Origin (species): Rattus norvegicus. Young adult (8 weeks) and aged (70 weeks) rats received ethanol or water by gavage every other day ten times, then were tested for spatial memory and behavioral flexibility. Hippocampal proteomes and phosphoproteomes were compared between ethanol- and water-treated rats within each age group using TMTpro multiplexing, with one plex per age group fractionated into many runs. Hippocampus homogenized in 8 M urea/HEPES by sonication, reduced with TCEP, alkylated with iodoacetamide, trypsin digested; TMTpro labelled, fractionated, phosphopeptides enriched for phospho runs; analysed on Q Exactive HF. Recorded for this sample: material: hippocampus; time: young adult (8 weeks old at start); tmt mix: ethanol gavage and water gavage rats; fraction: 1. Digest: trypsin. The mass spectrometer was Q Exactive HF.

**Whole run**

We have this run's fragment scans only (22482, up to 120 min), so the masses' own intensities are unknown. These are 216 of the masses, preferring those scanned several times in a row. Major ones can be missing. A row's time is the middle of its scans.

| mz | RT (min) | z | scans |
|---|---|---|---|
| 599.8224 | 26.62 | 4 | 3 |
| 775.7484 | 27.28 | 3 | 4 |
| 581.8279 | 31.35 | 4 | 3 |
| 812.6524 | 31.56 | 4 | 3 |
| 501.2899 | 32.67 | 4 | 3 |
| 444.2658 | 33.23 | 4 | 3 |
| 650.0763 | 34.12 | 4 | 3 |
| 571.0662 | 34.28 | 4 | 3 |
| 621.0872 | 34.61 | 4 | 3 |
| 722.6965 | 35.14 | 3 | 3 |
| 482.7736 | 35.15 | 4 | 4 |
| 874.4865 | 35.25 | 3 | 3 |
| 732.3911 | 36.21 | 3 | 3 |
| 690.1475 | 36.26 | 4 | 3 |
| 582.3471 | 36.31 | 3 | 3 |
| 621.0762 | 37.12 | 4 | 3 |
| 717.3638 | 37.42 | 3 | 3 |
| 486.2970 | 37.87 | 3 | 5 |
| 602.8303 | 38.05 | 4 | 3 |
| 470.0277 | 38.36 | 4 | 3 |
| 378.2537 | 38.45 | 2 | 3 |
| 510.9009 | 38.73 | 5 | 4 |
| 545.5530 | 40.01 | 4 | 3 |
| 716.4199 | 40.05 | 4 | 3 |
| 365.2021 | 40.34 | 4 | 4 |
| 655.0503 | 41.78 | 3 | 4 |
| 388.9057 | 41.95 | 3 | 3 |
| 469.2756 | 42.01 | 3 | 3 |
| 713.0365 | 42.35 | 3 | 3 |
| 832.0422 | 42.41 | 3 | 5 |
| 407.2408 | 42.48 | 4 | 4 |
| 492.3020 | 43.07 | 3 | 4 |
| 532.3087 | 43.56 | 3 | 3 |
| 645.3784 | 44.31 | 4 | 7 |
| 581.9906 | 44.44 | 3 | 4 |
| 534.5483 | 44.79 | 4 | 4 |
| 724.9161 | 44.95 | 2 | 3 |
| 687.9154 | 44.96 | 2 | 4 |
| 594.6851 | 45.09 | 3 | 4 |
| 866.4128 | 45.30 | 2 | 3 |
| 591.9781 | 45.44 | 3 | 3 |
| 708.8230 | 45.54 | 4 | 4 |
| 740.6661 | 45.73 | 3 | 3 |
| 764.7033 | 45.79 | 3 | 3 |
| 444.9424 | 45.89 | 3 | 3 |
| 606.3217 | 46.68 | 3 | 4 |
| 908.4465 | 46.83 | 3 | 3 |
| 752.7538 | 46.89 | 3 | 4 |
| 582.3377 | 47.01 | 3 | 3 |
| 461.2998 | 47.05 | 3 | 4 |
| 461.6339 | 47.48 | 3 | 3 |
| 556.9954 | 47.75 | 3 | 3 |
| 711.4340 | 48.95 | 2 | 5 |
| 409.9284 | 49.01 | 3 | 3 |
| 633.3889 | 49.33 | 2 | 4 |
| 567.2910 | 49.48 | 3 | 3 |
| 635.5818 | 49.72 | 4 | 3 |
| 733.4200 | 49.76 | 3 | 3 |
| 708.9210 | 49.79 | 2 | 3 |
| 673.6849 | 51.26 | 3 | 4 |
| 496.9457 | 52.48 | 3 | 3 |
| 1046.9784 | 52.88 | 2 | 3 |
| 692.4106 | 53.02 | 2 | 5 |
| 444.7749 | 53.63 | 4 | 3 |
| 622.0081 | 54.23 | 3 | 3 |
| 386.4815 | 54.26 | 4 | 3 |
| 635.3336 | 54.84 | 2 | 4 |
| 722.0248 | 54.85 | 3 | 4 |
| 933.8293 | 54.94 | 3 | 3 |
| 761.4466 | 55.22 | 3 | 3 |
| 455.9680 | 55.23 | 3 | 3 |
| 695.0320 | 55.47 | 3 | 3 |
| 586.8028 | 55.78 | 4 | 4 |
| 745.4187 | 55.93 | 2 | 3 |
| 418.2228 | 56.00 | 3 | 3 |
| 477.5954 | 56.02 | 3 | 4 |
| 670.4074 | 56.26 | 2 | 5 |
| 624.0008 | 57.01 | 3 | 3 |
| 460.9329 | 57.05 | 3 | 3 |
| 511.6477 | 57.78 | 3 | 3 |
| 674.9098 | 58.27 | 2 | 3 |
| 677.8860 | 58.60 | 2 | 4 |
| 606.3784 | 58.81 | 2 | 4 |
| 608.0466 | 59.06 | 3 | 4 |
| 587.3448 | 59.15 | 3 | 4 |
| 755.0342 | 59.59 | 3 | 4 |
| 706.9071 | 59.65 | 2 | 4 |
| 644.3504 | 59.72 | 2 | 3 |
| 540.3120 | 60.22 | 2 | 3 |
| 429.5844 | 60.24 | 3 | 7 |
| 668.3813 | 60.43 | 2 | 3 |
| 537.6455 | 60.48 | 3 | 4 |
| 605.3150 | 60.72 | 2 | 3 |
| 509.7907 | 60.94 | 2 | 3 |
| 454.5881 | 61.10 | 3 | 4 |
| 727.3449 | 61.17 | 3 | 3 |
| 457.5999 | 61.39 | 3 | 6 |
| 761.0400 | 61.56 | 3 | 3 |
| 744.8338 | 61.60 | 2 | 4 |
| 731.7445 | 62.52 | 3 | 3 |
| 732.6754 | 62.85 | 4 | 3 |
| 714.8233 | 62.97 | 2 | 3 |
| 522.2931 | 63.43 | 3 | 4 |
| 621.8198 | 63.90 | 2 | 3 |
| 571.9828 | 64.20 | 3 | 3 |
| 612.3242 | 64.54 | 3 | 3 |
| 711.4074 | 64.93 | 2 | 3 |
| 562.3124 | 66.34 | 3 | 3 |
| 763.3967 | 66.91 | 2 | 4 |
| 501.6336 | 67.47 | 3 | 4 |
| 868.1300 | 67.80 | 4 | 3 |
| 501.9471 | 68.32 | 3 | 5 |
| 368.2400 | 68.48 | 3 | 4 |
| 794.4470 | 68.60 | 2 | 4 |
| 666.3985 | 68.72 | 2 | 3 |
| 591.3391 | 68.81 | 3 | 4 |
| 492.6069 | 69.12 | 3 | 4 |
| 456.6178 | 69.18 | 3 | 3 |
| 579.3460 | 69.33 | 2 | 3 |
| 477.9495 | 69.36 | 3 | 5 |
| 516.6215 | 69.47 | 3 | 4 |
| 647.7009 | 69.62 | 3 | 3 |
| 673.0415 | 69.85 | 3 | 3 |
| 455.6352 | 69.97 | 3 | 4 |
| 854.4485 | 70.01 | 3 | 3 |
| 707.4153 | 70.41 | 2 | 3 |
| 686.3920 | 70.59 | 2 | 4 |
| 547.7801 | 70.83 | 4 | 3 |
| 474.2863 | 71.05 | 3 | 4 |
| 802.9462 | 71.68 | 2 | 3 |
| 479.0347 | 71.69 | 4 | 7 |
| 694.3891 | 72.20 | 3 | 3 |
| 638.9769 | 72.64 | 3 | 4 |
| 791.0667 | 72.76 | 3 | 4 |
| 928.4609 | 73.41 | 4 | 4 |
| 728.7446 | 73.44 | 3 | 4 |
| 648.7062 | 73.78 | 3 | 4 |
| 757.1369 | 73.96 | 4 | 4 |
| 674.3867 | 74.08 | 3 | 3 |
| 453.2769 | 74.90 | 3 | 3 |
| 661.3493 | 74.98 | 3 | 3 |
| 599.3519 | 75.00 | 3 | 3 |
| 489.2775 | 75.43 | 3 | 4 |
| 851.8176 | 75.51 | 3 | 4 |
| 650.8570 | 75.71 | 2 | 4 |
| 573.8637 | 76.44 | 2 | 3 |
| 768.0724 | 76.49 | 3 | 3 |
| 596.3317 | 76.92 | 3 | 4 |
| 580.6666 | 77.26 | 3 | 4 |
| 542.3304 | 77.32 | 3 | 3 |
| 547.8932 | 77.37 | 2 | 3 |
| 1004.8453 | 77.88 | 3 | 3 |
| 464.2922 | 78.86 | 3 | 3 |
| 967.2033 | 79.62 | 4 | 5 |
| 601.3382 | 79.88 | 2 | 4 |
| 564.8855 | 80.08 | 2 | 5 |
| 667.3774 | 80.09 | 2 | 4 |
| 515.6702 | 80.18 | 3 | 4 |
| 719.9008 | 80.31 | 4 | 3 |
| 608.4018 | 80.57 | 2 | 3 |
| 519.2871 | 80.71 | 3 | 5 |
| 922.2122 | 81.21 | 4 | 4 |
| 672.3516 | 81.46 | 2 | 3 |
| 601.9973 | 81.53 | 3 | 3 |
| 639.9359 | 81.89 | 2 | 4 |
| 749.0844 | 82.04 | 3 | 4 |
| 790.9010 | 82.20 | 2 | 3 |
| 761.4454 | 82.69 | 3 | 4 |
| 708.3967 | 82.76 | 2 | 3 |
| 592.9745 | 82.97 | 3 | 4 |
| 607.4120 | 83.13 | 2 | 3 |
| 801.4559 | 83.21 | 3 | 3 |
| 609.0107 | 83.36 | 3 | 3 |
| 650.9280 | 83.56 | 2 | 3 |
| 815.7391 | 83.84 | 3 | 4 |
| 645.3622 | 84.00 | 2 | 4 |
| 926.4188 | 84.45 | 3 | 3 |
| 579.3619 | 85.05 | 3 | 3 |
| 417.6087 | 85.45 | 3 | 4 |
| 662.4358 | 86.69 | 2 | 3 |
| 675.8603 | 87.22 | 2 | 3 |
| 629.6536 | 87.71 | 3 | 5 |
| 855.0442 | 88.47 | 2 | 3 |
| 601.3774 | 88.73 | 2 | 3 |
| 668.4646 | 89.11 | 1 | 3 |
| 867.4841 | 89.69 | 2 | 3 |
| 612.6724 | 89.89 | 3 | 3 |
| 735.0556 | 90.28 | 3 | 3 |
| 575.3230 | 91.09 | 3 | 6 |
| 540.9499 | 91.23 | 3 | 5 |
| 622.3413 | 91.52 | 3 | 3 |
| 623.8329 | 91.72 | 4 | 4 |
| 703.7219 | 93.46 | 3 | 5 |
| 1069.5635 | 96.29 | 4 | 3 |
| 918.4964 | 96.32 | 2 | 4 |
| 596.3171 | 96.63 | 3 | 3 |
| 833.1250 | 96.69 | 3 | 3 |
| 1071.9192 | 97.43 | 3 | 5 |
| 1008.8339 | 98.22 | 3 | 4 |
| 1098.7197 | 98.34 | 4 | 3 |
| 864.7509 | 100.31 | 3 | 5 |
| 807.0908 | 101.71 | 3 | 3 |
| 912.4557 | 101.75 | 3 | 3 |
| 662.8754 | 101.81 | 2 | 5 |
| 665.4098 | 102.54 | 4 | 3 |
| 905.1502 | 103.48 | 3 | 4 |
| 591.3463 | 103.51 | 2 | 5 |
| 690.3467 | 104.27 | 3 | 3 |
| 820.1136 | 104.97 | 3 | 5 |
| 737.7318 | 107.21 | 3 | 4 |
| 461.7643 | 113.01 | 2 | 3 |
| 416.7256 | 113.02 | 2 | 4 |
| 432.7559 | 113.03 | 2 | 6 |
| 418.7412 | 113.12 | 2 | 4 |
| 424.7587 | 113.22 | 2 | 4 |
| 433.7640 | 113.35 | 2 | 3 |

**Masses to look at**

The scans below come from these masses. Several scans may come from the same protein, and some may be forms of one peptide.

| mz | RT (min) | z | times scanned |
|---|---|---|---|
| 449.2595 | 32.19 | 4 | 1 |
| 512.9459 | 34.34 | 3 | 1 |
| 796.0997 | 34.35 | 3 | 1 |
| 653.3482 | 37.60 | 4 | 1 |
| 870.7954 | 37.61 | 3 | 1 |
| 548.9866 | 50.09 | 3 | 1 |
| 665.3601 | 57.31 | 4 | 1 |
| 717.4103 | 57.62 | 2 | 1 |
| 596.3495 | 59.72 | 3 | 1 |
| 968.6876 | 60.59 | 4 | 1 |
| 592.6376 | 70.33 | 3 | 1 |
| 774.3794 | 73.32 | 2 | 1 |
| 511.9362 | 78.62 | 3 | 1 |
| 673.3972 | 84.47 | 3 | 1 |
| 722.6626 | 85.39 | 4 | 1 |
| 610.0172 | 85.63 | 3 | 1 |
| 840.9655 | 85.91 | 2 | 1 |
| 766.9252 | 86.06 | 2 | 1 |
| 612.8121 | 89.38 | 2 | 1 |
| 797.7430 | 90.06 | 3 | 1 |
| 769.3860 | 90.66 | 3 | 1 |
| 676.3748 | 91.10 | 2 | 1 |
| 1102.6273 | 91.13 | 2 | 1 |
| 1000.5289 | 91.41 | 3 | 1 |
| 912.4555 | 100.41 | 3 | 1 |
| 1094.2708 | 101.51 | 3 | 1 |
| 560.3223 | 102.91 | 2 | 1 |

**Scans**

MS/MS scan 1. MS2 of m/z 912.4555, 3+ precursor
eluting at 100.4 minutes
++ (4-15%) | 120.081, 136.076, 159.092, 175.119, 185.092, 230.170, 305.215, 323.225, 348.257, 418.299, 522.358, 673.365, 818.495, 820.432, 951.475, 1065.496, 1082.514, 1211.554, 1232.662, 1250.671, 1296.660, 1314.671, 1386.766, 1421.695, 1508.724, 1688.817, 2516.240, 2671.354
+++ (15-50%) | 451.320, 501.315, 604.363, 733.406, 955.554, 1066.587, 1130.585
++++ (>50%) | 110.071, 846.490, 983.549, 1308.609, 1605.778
What it could be:
  [TMTpro]-LADELHM[Oxidation]PSLPEMMFGDNVLR (prob. 0.99)
Assigned peaks:
110.071,imm H
120.081,imm F
175.119,y1
185.092,internal PS
305.215,tag ion
418.299,b1
501.315,y4
604.363,b3
673.365,y6
733.406,b4
818.495,a5
820.432,y7
846.490,b5
951.475,y8
955.554,a6
983.549,b6
1065.496,y9-17
1066.587,b7-64
1082.514,y9
1130.585,b7
1211.554,y10
1250.671,b9-64
1296.660,b9-18
1308.609,y11
1314.671,b9
1421.695,y12
1508.724,y13
1605.778,y14
1688.817,y15-64

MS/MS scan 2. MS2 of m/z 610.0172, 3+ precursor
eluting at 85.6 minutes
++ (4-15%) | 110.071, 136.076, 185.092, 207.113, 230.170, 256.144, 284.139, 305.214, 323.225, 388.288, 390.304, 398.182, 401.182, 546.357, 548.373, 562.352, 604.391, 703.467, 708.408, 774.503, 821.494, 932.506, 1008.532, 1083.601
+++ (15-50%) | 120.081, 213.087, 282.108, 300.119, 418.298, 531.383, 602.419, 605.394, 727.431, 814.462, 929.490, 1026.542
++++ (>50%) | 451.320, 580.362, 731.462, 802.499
What it could be:
  [TMTpro]-ILAEAPDSFEK[TMTpro] (prob. 0.99)
Assigned peaks:
120.081,imm F
185.092,internal PD-28
213.087,internal PD
282.108,internal PDS-18
300.119,internal PDS
305.214,tag ion
390.304,a1
418.298,b1
451.320,y1
531.383,b2
562.352,y2-18
580.362,y2
602.419,b3
703.467,a4
727.431,y3
731.462,b4
774.503,a5
802.499,b5
814.462,y4
929.490,y5
1008.532,y6-18
1026.542,y6
1083.601,b8-18

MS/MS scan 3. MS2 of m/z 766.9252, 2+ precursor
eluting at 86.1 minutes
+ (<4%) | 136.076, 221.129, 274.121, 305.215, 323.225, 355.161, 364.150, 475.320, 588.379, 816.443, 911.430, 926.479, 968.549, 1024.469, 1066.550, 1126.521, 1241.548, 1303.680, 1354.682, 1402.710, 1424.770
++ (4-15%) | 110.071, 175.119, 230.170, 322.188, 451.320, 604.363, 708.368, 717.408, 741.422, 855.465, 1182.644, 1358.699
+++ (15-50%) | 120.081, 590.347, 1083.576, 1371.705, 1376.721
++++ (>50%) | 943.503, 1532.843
What it could be:
  [TMTpro]-GLDPEQLGMLR (prob. 0.90)
Assigned peaks:
175.119,y1
305.215,tag ion
355.161,internal PEQ
475.320,b2
590.347,b3
717.408,y6
816.443,b5
943.503,y8
1532.843,precursor

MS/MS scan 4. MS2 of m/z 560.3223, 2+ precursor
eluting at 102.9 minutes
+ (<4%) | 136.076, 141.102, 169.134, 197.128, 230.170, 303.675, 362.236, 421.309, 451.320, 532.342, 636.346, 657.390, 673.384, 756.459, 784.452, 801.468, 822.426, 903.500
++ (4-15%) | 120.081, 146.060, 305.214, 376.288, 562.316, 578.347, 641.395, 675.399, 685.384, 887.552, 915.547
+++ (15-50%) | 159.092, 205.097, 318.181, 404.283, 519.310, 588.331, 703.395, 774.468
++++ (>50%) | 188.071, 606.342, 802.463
What it could be:
  [TMTpro]-VDSPVLW (prob. 0.99)
Assigned peaks:
159.092,imm W
169.134,internal PV-28
197.128,internal PV
205.097,y1
305.214,tag ion
318.181,y2
376.288,a1
404.283,b1
519.310,b2
578.347,a3
588.331,b3-18
606.342,b3
675.399,a4
685.384,b4-18
703.395,b4
774.468,a5
784.452,b5-18
802.463,b5
887.552,a6
915.547,b6

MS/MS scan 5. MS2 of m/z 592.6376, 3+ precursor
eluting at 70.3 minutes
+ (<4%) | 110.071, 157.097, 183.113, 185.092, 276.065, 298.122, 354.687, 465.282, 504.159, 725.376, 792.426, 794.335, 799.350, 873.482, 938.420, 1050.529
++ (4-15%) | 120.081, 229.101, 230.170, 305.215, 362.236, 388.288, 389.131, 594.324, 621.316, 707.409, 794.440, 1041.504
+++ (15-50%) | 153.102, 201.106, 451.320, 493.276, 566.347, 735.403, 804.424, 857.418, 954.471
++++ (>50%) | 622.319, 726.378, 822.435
What it could be:
  [TMTpro]-GMEISPMC[Carbamidomethyl]DK[TMTpro] (prob. 0.99)
Assigned peaks:
157.097,internal SP-28
185.092,internal SP
201.106,internal PM-28
229.101,internal PM
276.065,internal C[Carbamidomethyl]D
305.215,tag ion
354.687,y3-18^2
362.236,b1
389.131,internal PMC[Carbamidomethyl]
451.320,y1
465.282,a2
493.276,b2
504.159,internal PMC[Carbamidomethyl]D
566.347,y2
594.324,a3
622.319,b3
707.409,a4
726.378,y3
735.403,b4
794.440,a5
804.424,b5-18
822.435,b5
857.418,y4
954.471,y5
1041.504,y6
1050.529,b7

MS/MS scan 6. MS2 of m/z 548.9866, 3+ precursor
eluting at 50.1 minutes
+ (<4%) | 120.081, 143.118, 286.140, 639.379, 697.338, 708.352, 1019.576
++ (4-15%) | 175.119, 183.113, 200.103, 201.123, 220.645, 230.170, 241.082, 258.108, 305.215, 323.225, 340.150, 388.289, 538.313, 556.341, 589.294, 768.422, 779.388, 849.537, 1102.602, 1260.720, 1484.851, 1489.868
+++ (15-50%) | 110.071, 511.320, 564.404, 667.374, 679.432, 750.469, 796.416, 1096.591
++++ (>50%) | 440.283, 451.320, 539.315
What it could be:
  [TMTpro]-YAQEVADLK[TMTpro] (prob. 0.99)
Assigned peaks:
200.103,internal AQ
258.108,internal QE
286.140,internal VAD
305.215,tag ion
440.283,a1
451.320,y1
511.320,a2
539.315,b2
564.404,y2
639.379,a3
667.374,b3
679.432,y3
750.469,y4
768.422,a4
779.388,b4-17
796.416,b4
849.537,y5

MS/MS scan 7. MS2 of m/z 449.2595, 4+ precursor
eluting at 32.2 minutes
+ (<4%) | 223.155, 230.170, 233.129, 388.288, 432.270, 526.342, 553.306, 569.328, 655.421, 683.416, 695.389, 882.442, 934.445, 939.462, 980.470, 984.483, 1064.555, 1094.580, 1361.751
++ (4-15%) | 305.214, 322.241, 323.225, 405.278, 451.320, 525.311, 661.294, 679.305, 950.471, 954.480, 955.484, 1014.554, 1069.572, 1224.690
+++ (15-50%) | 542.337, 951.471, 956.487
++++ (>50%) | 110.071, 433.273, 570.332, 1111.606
What it could be:
  [TMTpro]-QHIPYREDK[TMTpro] (prob. 0.99)
Assigned peaks:
110.071,imm H
305.214,tag ion
405.278,a1
433.273,b1
451.320,y1
542.337,a2
553.306,b2-17
570.332,b2
655.421,a3
661.294,internal PYRED
683.416,b3
695.389,y3
1014.554,y5
1094.580,y6-17
1111.606,y6
1224.690,y7
1361.751,y8

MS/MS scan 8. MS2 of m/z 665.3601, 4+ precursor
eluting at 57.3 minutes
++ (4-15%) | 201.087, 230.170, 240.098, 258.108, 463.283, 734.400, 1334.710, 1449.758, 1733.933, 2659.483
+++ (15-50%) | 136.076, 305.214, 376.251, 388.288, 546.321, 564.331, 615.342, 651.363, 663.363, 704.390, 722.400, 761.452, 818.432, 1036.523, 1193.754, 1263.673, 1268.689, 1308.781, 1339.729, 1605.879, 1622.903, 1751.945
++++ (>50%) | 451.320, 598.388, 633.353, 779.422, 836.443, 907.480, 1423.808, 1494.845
What it could be:
  [TMTpro]-ASTSAGGAEQADDK[TMTpro]YFK[TMTpro] (prob. 0.99)
Assigned peaks:
136.076,imm Y
201.087,internal AE
240.098,internal EQ-18
258.108,internal EQ
305.214,tag ion
376.251,b1
451.320,y1
463.283,b2
546.321,b3-18
564.331,b3
598.388,y2
633.353,b4-18
651.363,b4
663.363,internal DDK[TMTpro]
704.390,b5-18
722.400,b5
734.400,internal ADDK[TMTpro]
761.452,y3
779.422,b6
818.432,b7-18
836.443,b7
907.480,b8
1036.523,b9
1193.754,y4
1308.781,y5
1423.808,y6
1494.845,y7
1605.879,y8-17
1622.903,y8
1733.933,y9-18
1751.945,y9

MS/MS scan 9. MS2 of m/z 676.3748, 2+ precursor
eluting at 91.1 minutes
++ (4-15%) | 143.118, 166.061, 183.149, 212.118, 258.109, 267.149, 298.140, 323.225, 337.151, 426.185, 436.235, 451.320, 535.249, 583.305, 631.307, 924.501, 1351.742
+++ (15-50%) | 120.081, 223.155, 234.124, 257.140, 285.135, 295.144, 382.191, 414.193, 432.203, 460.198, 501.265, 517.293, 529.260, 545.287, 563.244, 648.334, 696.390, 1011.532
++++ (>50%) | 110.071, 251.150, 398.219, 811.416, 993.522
What it could be: not identified

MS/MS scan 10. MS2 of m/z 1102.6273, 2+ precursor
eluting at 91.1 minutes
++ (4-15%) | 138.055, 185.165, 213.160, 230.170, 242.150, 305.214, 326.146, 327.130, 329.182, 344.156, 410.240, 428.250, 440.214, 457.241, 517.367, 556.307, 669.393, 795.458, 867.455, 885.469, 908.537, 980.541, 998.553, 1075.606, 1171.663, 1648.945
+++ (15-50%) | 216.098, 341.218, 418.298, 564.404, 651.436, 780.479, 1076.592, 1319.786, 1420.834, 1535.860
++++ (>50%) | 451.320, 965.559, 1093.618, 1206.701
What it could be:
  VLQSQLDTLLQGQESIK[TMTpro] (prob. 0.99)
Assigned peaks:
185.165,a2
213.160,b2
216.098,internal QS
242.150,internal LQ
305.214,tag ion
326.146,internal QSQ-18
329.182,internal LQS
341.218,b3
344.156,internal QSQ
410.240,b4-18
428.250,b4
451.320,y1
457.241,internal LQSQ
556.307,b5
564.404,y2
651.436,y3
669.393,b6
780.479,y4
867.455,b8-18
885.469,b8
908.537,y5
965.559,y6
980.541,b9-18
998.553,b9
1075.606,y7-18
1076.592,y7-17
1093.618,y7
1206.701,y8
1319.786,y9
1420.834,y10
1535.860,y11
1648.945,y12

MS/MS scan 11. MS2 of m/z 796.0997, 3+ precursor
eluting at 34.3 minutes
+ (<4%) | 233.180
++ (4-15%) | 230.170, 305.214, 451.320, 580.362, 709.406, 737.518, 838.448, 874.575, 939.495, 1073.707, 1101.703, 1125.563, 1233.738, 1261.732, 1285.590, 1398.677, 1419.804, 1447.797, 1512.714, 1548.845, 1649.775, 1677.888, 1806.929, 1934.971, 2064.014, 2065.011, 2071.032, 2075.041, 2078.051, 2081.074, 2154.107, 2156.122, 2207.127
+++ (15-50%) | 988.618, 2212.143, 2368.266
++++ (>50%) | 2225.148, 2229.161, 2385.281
What it could be:
  [TMTpro]-K[TMTpro]HNLC[Carbamidomethyl]GETEEEK[TMTpro] (prob. 0.99)
Assigned peaks:
305.214,tag ion
451.320,y1
580.362,y2
709.406,y3
737.518,b1
838.448,y4
874.575,b2
939.495,y5
988.618,b3
1073.707,a4
1101.703,b4
1125.563,y7
1233.738,a5
1261.732,b5
1285.590,y8
1398.677,y9
1419.804,a7
1447.797,b7
1512.714,y10
1548.845,b8
1649.775,y11
1677.888,b9
1806.929,b10

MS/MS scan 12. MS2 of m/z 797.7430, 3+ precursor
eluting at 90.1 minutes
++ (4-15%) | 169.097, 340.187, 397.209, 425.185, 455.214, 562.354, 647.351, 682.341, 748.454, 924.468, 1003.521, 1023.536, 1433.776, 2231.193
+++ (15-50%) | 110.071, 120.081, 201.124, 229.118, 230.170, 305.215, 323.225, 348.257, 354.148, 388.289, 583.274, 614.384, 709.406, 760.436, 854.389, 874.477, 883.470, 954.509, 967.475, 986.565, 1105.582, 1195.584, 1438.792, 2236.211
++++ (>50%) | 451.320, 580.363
What it could be:
  VELPLEDQVGDLEASSEEK[TMTpro] (prob. 0.99)
Assigned peaks:
201.124,a2
229.118,b2
305.215,tag ion
340.187,internal ELP
451.320,y1
455.214,internal PLED
562.354,y2-18
580.363,y2
583.274,internal PLEDQ
682.341,internal PLEDQV
709.406,y3
883.470,y5
924.468,b8
954.509,y6
1023.536,b9
1195.584,b11

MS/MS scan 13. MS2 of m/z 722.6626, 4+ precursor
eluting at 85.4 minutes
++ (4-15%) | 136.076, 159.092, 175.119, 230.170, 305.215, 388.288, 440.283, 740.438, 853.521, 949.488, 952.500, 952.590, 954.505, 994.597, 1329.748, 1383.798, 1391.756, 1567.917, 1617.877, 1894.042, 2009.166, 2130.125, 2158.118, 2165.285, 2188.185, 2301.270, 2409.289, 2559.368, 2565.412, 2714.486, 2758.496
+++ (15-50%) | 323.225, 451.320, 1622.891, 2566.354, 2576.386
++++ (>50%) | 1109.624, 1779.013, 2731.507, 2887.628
What it could be: no peptide assigned

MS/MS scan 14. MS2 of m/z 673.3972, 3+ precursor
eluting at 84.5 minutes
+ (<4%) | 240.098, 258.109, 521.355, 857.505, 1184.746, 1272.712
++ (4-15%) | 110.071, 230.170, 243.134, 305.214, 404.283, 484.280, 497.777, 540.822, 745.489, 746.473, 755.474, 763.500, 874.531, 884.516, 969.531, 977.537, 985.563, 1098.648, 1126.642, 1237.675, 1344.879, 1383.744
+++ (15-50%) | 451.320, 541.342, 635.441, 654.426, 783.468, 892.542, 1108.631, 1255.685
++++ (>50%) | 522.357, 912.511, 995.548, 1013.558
What it could be:
  [TMTpro]-VHLEETIEQLAK[TMTpro] (prob. 0.99)
Assigned peaks:
110.071,imm H
240.098,internal EQ-18
243.134,internal LE
258.109,internal EQ
305.214,tag ion
404.283,b1
451.320,y1
484.280,internal IEQL
522.357,y2
541.342,b2
635.441,y3
654.426,b3
745.489,y4-18
746.473,y4-17
755.474,a4
763.500,y4
783.468,b4
874.531,y5-18
884.516,a5
892.542,y5
912.511,b5
985.563,a6
995.548,b6-18
1013.558,b6
1098.648,a7
1108.631,b7-18
1126.642,b7
1237.675,b8-18
1255.685,b8
1383.744,b9

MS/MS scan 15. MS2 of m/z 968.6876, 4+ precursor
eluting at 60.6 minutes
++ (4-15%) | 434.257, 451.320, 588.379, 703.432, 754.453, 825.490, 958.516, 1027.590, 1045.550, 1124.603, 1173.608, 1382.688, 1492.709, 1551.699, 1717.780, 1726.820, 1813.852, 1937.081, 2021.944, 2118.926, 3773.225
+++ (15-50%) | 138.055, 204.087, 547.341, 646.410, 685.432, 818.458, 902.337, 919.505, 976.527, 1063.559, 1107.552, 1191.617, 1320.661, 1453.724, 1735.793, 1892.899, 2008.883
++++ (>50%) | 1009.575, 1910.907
What it could be:
  [TMTpro]-ELVGDTGSQEGDNEQPSGSEAEEDPSAS[Phospho]PHK[TMTpro] (prob. 0.99)
Assigned peaks:
434.257,b1
451.320,y1
547.341,b2
588.379,y2
646.410,b3
685.432,y3
703.432,b4
754.453,y4-98
818.458,b5
825.490,y5-98
919.505,b6
958.516,b7-18
976.527,b7
1009.575,y7-98
1045.550,b8-18
1063.559,b8
1107.552,y7
1124.603,y8-98
1173.608,b9-18
1191.617,b9
1320.661,b10
1382.688,y10-98
1453.724,y11-98
1492.709,b12
1551.699,y11
1717.780,b14-18
1726.820,y14-98
1735.793,b14
1813.852,y15-98
1910.907,y16-98
2008.883,y16
2118.926,y17-18

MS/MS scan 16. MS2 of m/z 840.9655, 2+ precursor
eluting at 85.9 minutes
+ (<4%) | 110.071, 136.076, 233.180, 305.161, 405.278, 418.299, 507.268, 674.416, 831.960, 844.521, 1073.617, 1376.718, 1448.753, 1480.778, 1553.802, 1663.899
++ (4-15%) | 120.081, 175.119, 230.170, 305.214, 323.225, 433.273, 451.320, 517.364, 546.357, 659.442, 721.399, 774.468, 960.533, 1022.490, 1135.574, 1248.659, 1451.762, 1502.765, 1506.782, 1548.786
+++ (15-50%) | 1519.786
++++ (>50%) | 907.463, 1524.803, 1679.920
What it could be:
  [TMTpro]-QILN[Deamidated]GELTGGAFR (prob. 0.99)
Assigned peaks:
120.081,imm F
175.119,y1
305.161,y2-17
305.214,tag ion
405.278,a1
433.273,b1
507.268,y5
546.357,b2
659.442,b3
721.399,y7
774.468,b4
831.960,precursor-18^2
907.463,y9
960.533,b6
1022.490,y10
1073.617,b7
1135.574,y11
1248.659,y12

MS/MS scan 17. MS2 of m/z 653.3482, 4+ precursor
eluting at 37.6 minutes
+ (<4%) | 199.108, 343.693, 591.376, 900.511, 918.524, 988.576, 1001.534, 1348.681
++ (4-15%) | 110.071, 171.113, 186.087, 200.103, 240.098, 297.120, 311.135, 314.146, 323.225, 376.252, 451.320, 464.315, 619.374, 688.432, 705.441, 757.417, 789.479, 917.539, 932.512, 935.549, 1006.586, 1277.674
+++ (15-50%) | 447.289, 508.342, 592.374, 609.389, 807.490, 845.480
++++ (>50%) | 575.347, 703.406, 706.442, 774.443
What it could be:
  [TMTpro]-AAQQAASSSGQGQQAQTPTGK[TMTpro] (prob. 0.99)
Assigned peaks:
171.113,internal TP-28
186.087,internal GQ
199.108,internal TP
200.103,internal AQ
314.146,internal QGQ
376.252,b1
447.289,b2
451.320,y1
508.342,y2
575.347,b3
591.376,y3-18
609.389,y3
688.432,y4-18
703.406,b4
706.442,y4
757.417,b5-17
774.443,b5
789.479,y5-18
807.490,y5
845.480,b6
917.539,y6-18
918.524,y6-17
932.512,b7
935.549,y6
988.576,y7-18
1001.534,b8-18
1006.586,y7
1348.681,b12

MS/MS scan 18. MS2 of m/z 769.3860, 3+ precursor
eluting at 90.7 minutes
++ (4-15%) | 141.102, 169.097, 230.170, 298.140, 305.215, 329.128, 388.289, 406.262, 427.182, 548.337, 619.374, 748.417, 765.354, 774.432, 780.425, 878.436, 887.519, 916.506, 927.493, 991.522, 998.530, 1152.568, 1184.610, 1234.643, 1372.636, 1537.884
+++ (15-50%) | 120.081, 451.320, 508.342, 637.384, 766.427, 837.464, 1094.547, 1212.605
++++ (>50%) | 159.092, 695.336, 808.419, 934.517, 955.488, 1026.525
What it could be:
  [TMTpro]-TC[Carbamidomethyl]EIFAWC[Carbamidomethyl]PAEEGK[TMTpro] (prob. 0.99)
Assigned peaks:
120.081,imm F
141.102,internal PA-28
159.092,imm W
169.097,internal PA
298.140,internal PAE
305.215,tag ion
329.128,internal C[Carbamidomethyl]PA
406.262,b1
427.182,internal PAEE
451.320,y1
508.342,y2
619.374,y3-18
637.384,y3
695.336,b3
748.417,y4-18
766.427,y4
780.425,a4
808.419,b4
837.464,y5
916.506,y6-18
927.493,a5
934.517,y6
955.488,b5
998.530,a6
1026.525,b6
1094.547,y7
1184.610,a7
1212.605,b7
1372.636,b8

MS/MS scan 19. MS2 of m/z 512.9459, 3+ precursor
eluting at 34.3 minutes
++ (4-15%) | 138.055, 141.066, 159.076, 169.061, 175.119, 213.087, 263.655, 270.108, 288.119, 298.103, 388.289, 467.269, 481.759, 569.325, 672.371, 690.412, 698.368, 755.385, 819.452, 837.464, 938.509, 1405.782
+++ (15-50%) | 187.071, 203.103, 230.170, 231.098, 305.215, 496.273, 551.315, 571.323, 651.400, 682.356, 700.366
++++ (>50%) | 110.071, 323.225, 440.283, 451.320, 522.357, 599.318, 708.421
What it could be:
  [TMTpro]-MYTEGEAK[TMTpro] (prob. 0.99)
Assigned peaks:
159.076,internal EG-28
169.061,internal EG-18
187.071,internal EG
203.103,internal TE-28
213.087,internal TE-18
231.098,internal TE
270.108,internal TEG-18
288.119,internal TEG
305.215,tag ion
451.320,y1
522.357,y2
571.323,a2
599.318,b2
651.400,y3
672.371,a3
682.356,b3-18
690.412,y4-18
700.366,b3
708.421,y4
819.452,y5-18
837.464,y5
938.509,y6

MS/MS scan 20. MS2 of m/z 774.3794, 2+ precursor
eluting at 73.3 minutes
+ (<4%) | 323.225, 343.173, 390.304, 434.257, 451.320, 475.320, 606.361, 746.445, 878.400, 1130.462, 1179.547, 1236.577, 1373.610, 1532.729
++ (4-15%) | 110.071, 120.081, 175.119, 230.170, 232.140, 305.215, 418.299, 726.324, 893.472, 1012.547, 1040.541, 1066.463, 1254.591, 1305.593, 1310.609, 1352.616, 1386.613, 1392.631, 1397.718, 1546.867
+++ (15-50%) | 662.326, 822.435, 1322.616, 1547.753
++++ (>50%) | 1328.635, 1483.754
What it could be:
  [TMTpro]-LGMTDAFM[Oxidation]EGR (prob. 0.99)
Assigned peaks:
120.081,imm F
175.119,y1
232.140,y2
305.215,tag ion
343.173,y3-18
390.304,a1
418.299,b1
475.320,b2
606.361,b3
662.326,y6-64
726.324,y6
822.435,b5
878.400,y8-64
893.472,b6
1012.547,a7
1040.541,b7
1066.463,y10-64
1130.462,y10
1547.753,precursor

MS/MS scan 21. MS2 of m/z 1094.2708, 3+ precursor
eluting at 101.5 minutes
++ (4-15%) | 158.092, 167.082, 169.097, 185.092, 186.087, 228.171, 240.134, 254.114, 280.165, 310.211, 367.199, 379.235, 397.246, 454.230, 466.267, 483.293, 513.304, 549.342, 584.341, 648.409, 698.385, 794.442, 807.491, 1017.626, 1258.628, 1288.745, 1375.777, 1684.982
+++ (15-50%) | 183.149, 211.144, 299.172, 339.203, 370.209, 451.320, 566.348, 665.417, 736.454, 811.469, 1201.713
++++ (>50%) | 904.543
What it could be:
  NAIAITNISSSDAPLQPLVSSPSLPAAVDK[TMTpro] (prob. 0.99)
Assigned peaks:
158.092,a2
167.082,internal SP-18
169.097,internal AP
183.149,internal PL-28
185.092,internal SP
186.087,b2
211.144,internal PL
240.134,internal PAA
299.172,b3
310.211,internal PLV
339.203,internal PLQ
370.209,b4
397.246,internal PLVS
451.320,y1
454.230,internal PAAVD
466.267,b5-17
483.293,b5
549.342,internal PLQPL
566.348,y2
584.341,b6
648.409,internal PLQPLV
665.417,y3
698.385,b7
736.454,y4
794.442,b8-17
807.491,y5
811.469,b8
904.543,y6
1017.626,y7
1201.713,y9
1258.628,b13
1288.745,y10
1375.777,y11
1684.982,y14

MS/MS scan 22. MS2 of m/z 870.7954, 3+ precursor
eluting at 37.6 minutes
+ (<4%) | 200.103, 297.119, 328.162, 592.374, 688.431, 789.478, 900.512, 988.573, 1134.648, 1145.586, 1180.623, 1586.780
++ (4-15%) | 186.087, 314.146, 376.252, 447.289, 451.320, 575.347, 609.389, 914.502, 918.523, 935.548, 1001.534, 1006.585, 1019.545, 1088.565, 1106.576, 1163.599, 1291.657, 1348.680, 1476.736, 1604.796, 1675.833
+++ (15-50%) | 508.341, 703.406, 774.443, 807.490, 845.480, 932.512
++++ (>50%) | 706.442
The same neutral mass as scan 17, in a different charge state and at about the same time. Shared peaks include scan 17's b12, y1, y2, y3, y4, y5, y6 and y7.
What it could be:
  [TMTpro]-AAQQAASSSGQGQQAQTPTGK[TMTpro] (prob. 0.99)
Assigned peaks:
186.087,internal GQ
200.103,internal AQ
314.146,internal QGQ
328.162,internal AQQ
376.252,b1
447.289,b2
451.320,y1
508.341,y2
575.347,b3
609.389,y3
688.431,y4-18
703.406,b4
706.442,y4
774.443,b5
789.478,y5-18
807.490,y5
845.480,b6
914.502,b7-18
918.523,y6-17
932.512,b7
935.548,y6
988.573,y7-18
1001.534,b8-18
1006.585,y7
1019.545,b8
1088.565,b9-18
1106.576,b9
1134.648,y8
1145.586,b10-18
1163.599,b10
1291.657,b11
1348.680,b12
1476.736,b13
1586.780,b14-18
1604.796,b14
1675.833,b15

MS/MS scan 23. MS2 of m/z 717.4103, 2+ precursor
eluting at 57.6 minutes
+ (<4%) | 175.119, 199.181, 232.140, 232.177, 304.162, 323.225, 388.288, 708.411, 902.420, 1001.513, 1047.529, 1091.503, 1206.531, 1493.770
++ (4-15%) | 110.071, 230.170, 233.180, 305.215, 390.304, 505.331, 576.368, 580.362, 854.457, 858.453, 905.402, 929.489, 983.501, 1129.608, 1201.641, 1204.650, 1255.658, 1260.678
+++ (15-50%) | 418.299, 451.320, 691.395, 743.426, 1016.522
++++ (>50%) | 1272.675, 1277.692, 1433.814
What it could be:
  [TMTpro]-LSADYEK[TMTpro] (prob. 0.99)
Assigned peaks:
305.215,tag ion
390.304,a1
418.299,b1
451.320,y1
505.331,b2
576.368,b3
580.362,y2
691.395,b4
708.411,precursor-18^2
743.426,y3
854.457,b5
858.453,y4
929.489,y5
983.501,b6
1016.522,y6
1433.814,precursor

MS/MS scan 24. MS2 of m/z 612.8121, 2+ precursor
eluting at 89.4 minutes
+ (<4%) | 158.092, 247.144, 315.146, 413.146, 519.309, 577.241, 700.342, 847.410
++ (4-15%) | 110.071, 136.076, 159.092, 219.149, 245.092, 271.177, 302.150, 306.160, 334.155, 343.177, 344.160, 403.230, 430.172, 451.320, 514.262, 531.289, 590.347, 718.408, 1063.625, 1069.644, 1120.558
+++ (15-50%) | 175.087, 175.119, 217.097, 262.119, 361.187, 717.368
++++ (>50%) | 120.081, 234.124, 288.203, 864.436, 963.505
What it could be:
  NFVFWQDIR (prob. 0.99)
Assigned peaks:
120.081,imm F
158.092,y1-17
159.092,imm W
175.119,y1
219.149,internal FV-28
234.124,a2
245.092,b2-17
247.144,internal FV
262.119,b2
271.177,y2-17
288.203,y2
306.160,internal FW-28
315.146,internal WQ
334.155,internal FW
343.177,b3-18
344.160,b3-17
361.187,b3
403.230,y3
430.172,internal WQD
514.262,y4-17
531.289,y4
577.241,internal FWQD
700.342,y5-17
717.368,y5
847.410,y6-17
864.436,y6
963.505,y7

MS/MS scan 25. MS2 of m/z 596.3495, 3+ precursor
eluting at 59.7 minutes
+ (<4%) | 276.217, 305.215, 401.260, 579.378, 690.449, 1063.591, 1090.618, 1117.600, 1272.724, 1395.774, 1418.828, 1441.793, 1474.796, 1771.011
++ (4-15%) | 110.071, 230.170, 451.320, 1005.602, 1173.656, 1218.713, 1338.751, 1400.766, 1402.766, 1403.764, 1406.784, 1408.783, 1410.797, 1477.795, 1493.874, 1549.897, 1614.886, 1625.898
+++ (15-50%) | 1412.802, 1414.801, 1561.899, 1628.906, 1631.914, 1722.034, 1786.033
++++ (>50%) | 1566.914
What it could be: none found

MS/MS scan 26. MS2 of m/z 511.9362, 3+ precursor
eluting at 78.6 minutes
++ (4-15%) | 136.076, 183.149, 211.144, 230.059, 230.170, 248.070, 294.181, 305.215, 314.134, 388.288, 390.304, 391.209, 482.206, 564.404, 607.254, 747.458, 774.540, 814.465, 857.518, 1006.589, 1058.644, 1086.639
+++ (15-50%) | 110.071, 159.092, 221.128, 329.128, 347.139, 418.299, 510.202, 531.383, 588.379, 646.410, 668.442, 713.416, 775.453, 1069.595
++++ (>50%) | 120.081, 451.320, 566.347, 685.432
What it could be:
  C[Carbamidomethyl]SVYPLTFDK[TMTpro] (prob. 0.99)
Assigned peaks:
120.081,imm F
136.076,imm Y
183.149,internal PL-28
211.144,internal PL
230.059,b2-18
248.070,b2
305.215,tag ion
329.128,b3-18
347.139,b3
451.320,y1
482.206,a4
510.202,b4
566.347,y2
607.254,b5
713.416,y3
814.465,y4
1006.589,y6-18

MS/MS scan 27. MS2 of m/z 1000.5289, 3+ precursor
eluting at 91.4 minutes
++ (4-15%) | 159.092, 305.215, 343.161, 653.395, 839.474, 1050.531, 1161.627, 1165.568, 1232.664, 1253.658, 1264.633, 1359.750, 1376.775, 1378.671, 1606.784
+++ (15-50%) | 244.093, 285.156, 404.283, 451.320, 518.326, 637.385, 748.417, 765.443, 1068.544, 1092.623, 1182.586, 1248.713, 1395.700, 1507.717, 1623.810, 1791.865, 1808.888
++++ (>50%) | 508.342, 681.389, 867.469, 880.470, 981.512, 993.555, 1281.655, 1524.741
What it could be:
  [TMTpro]-VNYWNSNVNEVQGVVIDQEGK[TMTpro] (prob. 0.99)
Assigned peaks:
159.092,imm W
244.093,internal NE
285.156,internal VQG
305.215,tag ion
343.161,internal VNE
404.283,b1
451.320,y1
508.342,y2
518.326,b2
637.385,y3
653.395,a3
681.389,b3
748.417,y4-17
765.443,y4
839.474,a4
867.469,b4
880.470,y5
981.512,b5
993.555,y6
1050.531,b6-18
1068.544,b6
1092.623,y7
1165.568,b7-17
1182.586,b7
1248.713,y9
1253.658,a8
1264.633,b8-17
1281.655,b8
1359.750,y10-17
1376.775,y10
1378.671,b9-17
1395.700,b9
1507.717,b10-17
1524.741,b10
1606.784,b11-17
1623.810,b11
1791.865,b13-17
1808.888,b13

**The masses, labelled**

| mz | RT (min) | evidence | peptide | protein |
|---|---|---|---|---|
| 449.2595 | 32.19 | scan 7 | [TMTpro]-QHIPYREDK[TMTpro] | Csnk1a1 |
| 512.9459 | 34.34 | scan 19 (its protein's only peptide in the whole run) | [TMTpro]-MYTEGEAK[TMTpro] | Acyp2 (rests on one peptide) |
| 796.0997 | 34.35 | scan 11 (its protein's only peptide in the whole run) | [TMTpro]-K[TMTpro]HNLC[Carbamidomethyl]GETEEEK[TMTpro] | Gstm4 (rests on one peptide) |
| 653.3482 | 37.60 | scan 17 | [TMTpro]-AAQQAASSSGQGQQAQTPTGK[TMTpro] | Csnk1a1 |
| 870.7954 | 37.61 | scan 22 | [TMTpro]-AAQQAASSSGQGQQAQTPTGK[TMTpro] | Csnk1a1 |
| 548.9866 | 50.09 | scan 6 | [TMTpro]-YAQEVADLK[TMTpro] | Clip2 |
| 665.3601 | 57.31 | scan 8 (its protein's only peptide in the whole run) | [TMTpro]-ASTSAGGAEQADDK[TMTpro]YFK[TMTpro] | Peg3 (rests on one peptide) |
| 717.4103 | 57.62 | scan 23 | [TMTpro]-LSADYEK[TMTpro] | Akap12 |
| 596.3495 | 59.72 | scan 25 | unknown | - |
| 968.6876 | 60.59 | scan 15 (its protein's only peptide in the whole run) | [TMTpro]-ELVGDTGSQEGDNEQPSGSEAEEDPSAS[Phospho]PHK[TMTpro] | Smim13 (rests on one peptide) |
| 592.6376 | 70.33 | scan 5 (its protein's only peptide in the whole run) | [TMTpro]-GMEISPMC[Carbamidomethyl]DK[TMTpro] | Pde4b (or a close relative) (rests on one peptide) |
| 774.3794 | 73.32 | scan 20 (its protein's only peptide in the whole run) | [TMTpro]-LGMTDAFM[Oxidation]EGR | Serpinb6a (rests on one peptide) |
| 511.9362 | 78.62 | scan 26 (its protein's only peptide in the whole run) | C[Carbamidomethyl]SVYPLTFDK[TMTpro] | Gnb5 (rests on one peptide) |
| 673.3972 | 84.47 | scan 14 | [TMTpro]-VHLEETIEQLAK[TMTpro] | Osbp2 |
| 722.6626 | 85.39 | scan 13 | unknown | - |
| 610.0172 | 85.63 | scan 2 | [TMTpro]-ILAEAPDSFEK[TMTpro] | Nup88 |
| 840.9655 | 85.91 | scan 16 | [TMTpro]-QILN[Deamidated]GELTGGAFR | Osbpl6 |
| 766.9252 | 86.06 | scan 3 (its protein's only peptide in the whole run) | [TMTpro]-GLDPEQLGMLR | Stat2 (rests on one peptide) |
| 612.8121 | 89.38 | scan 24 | NFVFWQDIR | Osbpl6 |
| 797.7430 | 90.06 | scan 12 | VELPLEDQVGDLEASSEEK[TMTpro] | Akap12 |
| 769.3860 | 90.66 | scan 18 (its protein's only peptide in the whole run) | [TMTpro]-TC[Carbamidomethyl]EIFAWC[Carbamidomethyl]PAEEGK[TMTpro] | P2rx7 (rests on one peptide) |
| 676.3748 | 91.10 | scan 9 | unknown | - |
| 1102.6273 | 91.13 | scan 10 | VLQSQLDTLLQGQESIK[TMTpro] | Trim2 |
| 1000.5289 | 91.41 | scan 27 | [TMTpro]-VNYWNSNVNEVQGVVIDQEGK[TMTpro] | Osbpl6 |
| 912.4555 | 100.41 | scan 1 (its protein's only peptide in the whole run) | [TMTpro]-LADELHM[Oxidation]PSLPEMMFGDNVLR | Tiprl (rests on one peptide) |
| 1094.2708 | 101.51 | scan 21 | NAIAITNISSSDAPLQPLVSSPSLPAAVDK[TMTpro] | Smap1 |
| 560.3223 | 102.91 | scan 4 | [TMTpro]-VDSPVLW | Osbpl6 |

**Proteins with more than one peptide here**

- Scans 4, 16, 24 and 27: 4 peptides of Oxysterol-binding protein (Osbpl6, D4A0F3). These scans cover residues 573-585, 720-728, 801-821 and 961-967 of its 967 residues.
- Scans 7, 17 and 22: 2 peptides of non-specific serine/threonine protein kinase (Csnk1a1, A0ABK0LL64). These scans cover residues 171-179 and 305-325 of its 378 residues.
- Scans 12 and 23: 2 peptides of A-kinase anchor protein 12 (Akap12, Q5QD51). These scans cover residues 349-374 of its 1687 residues.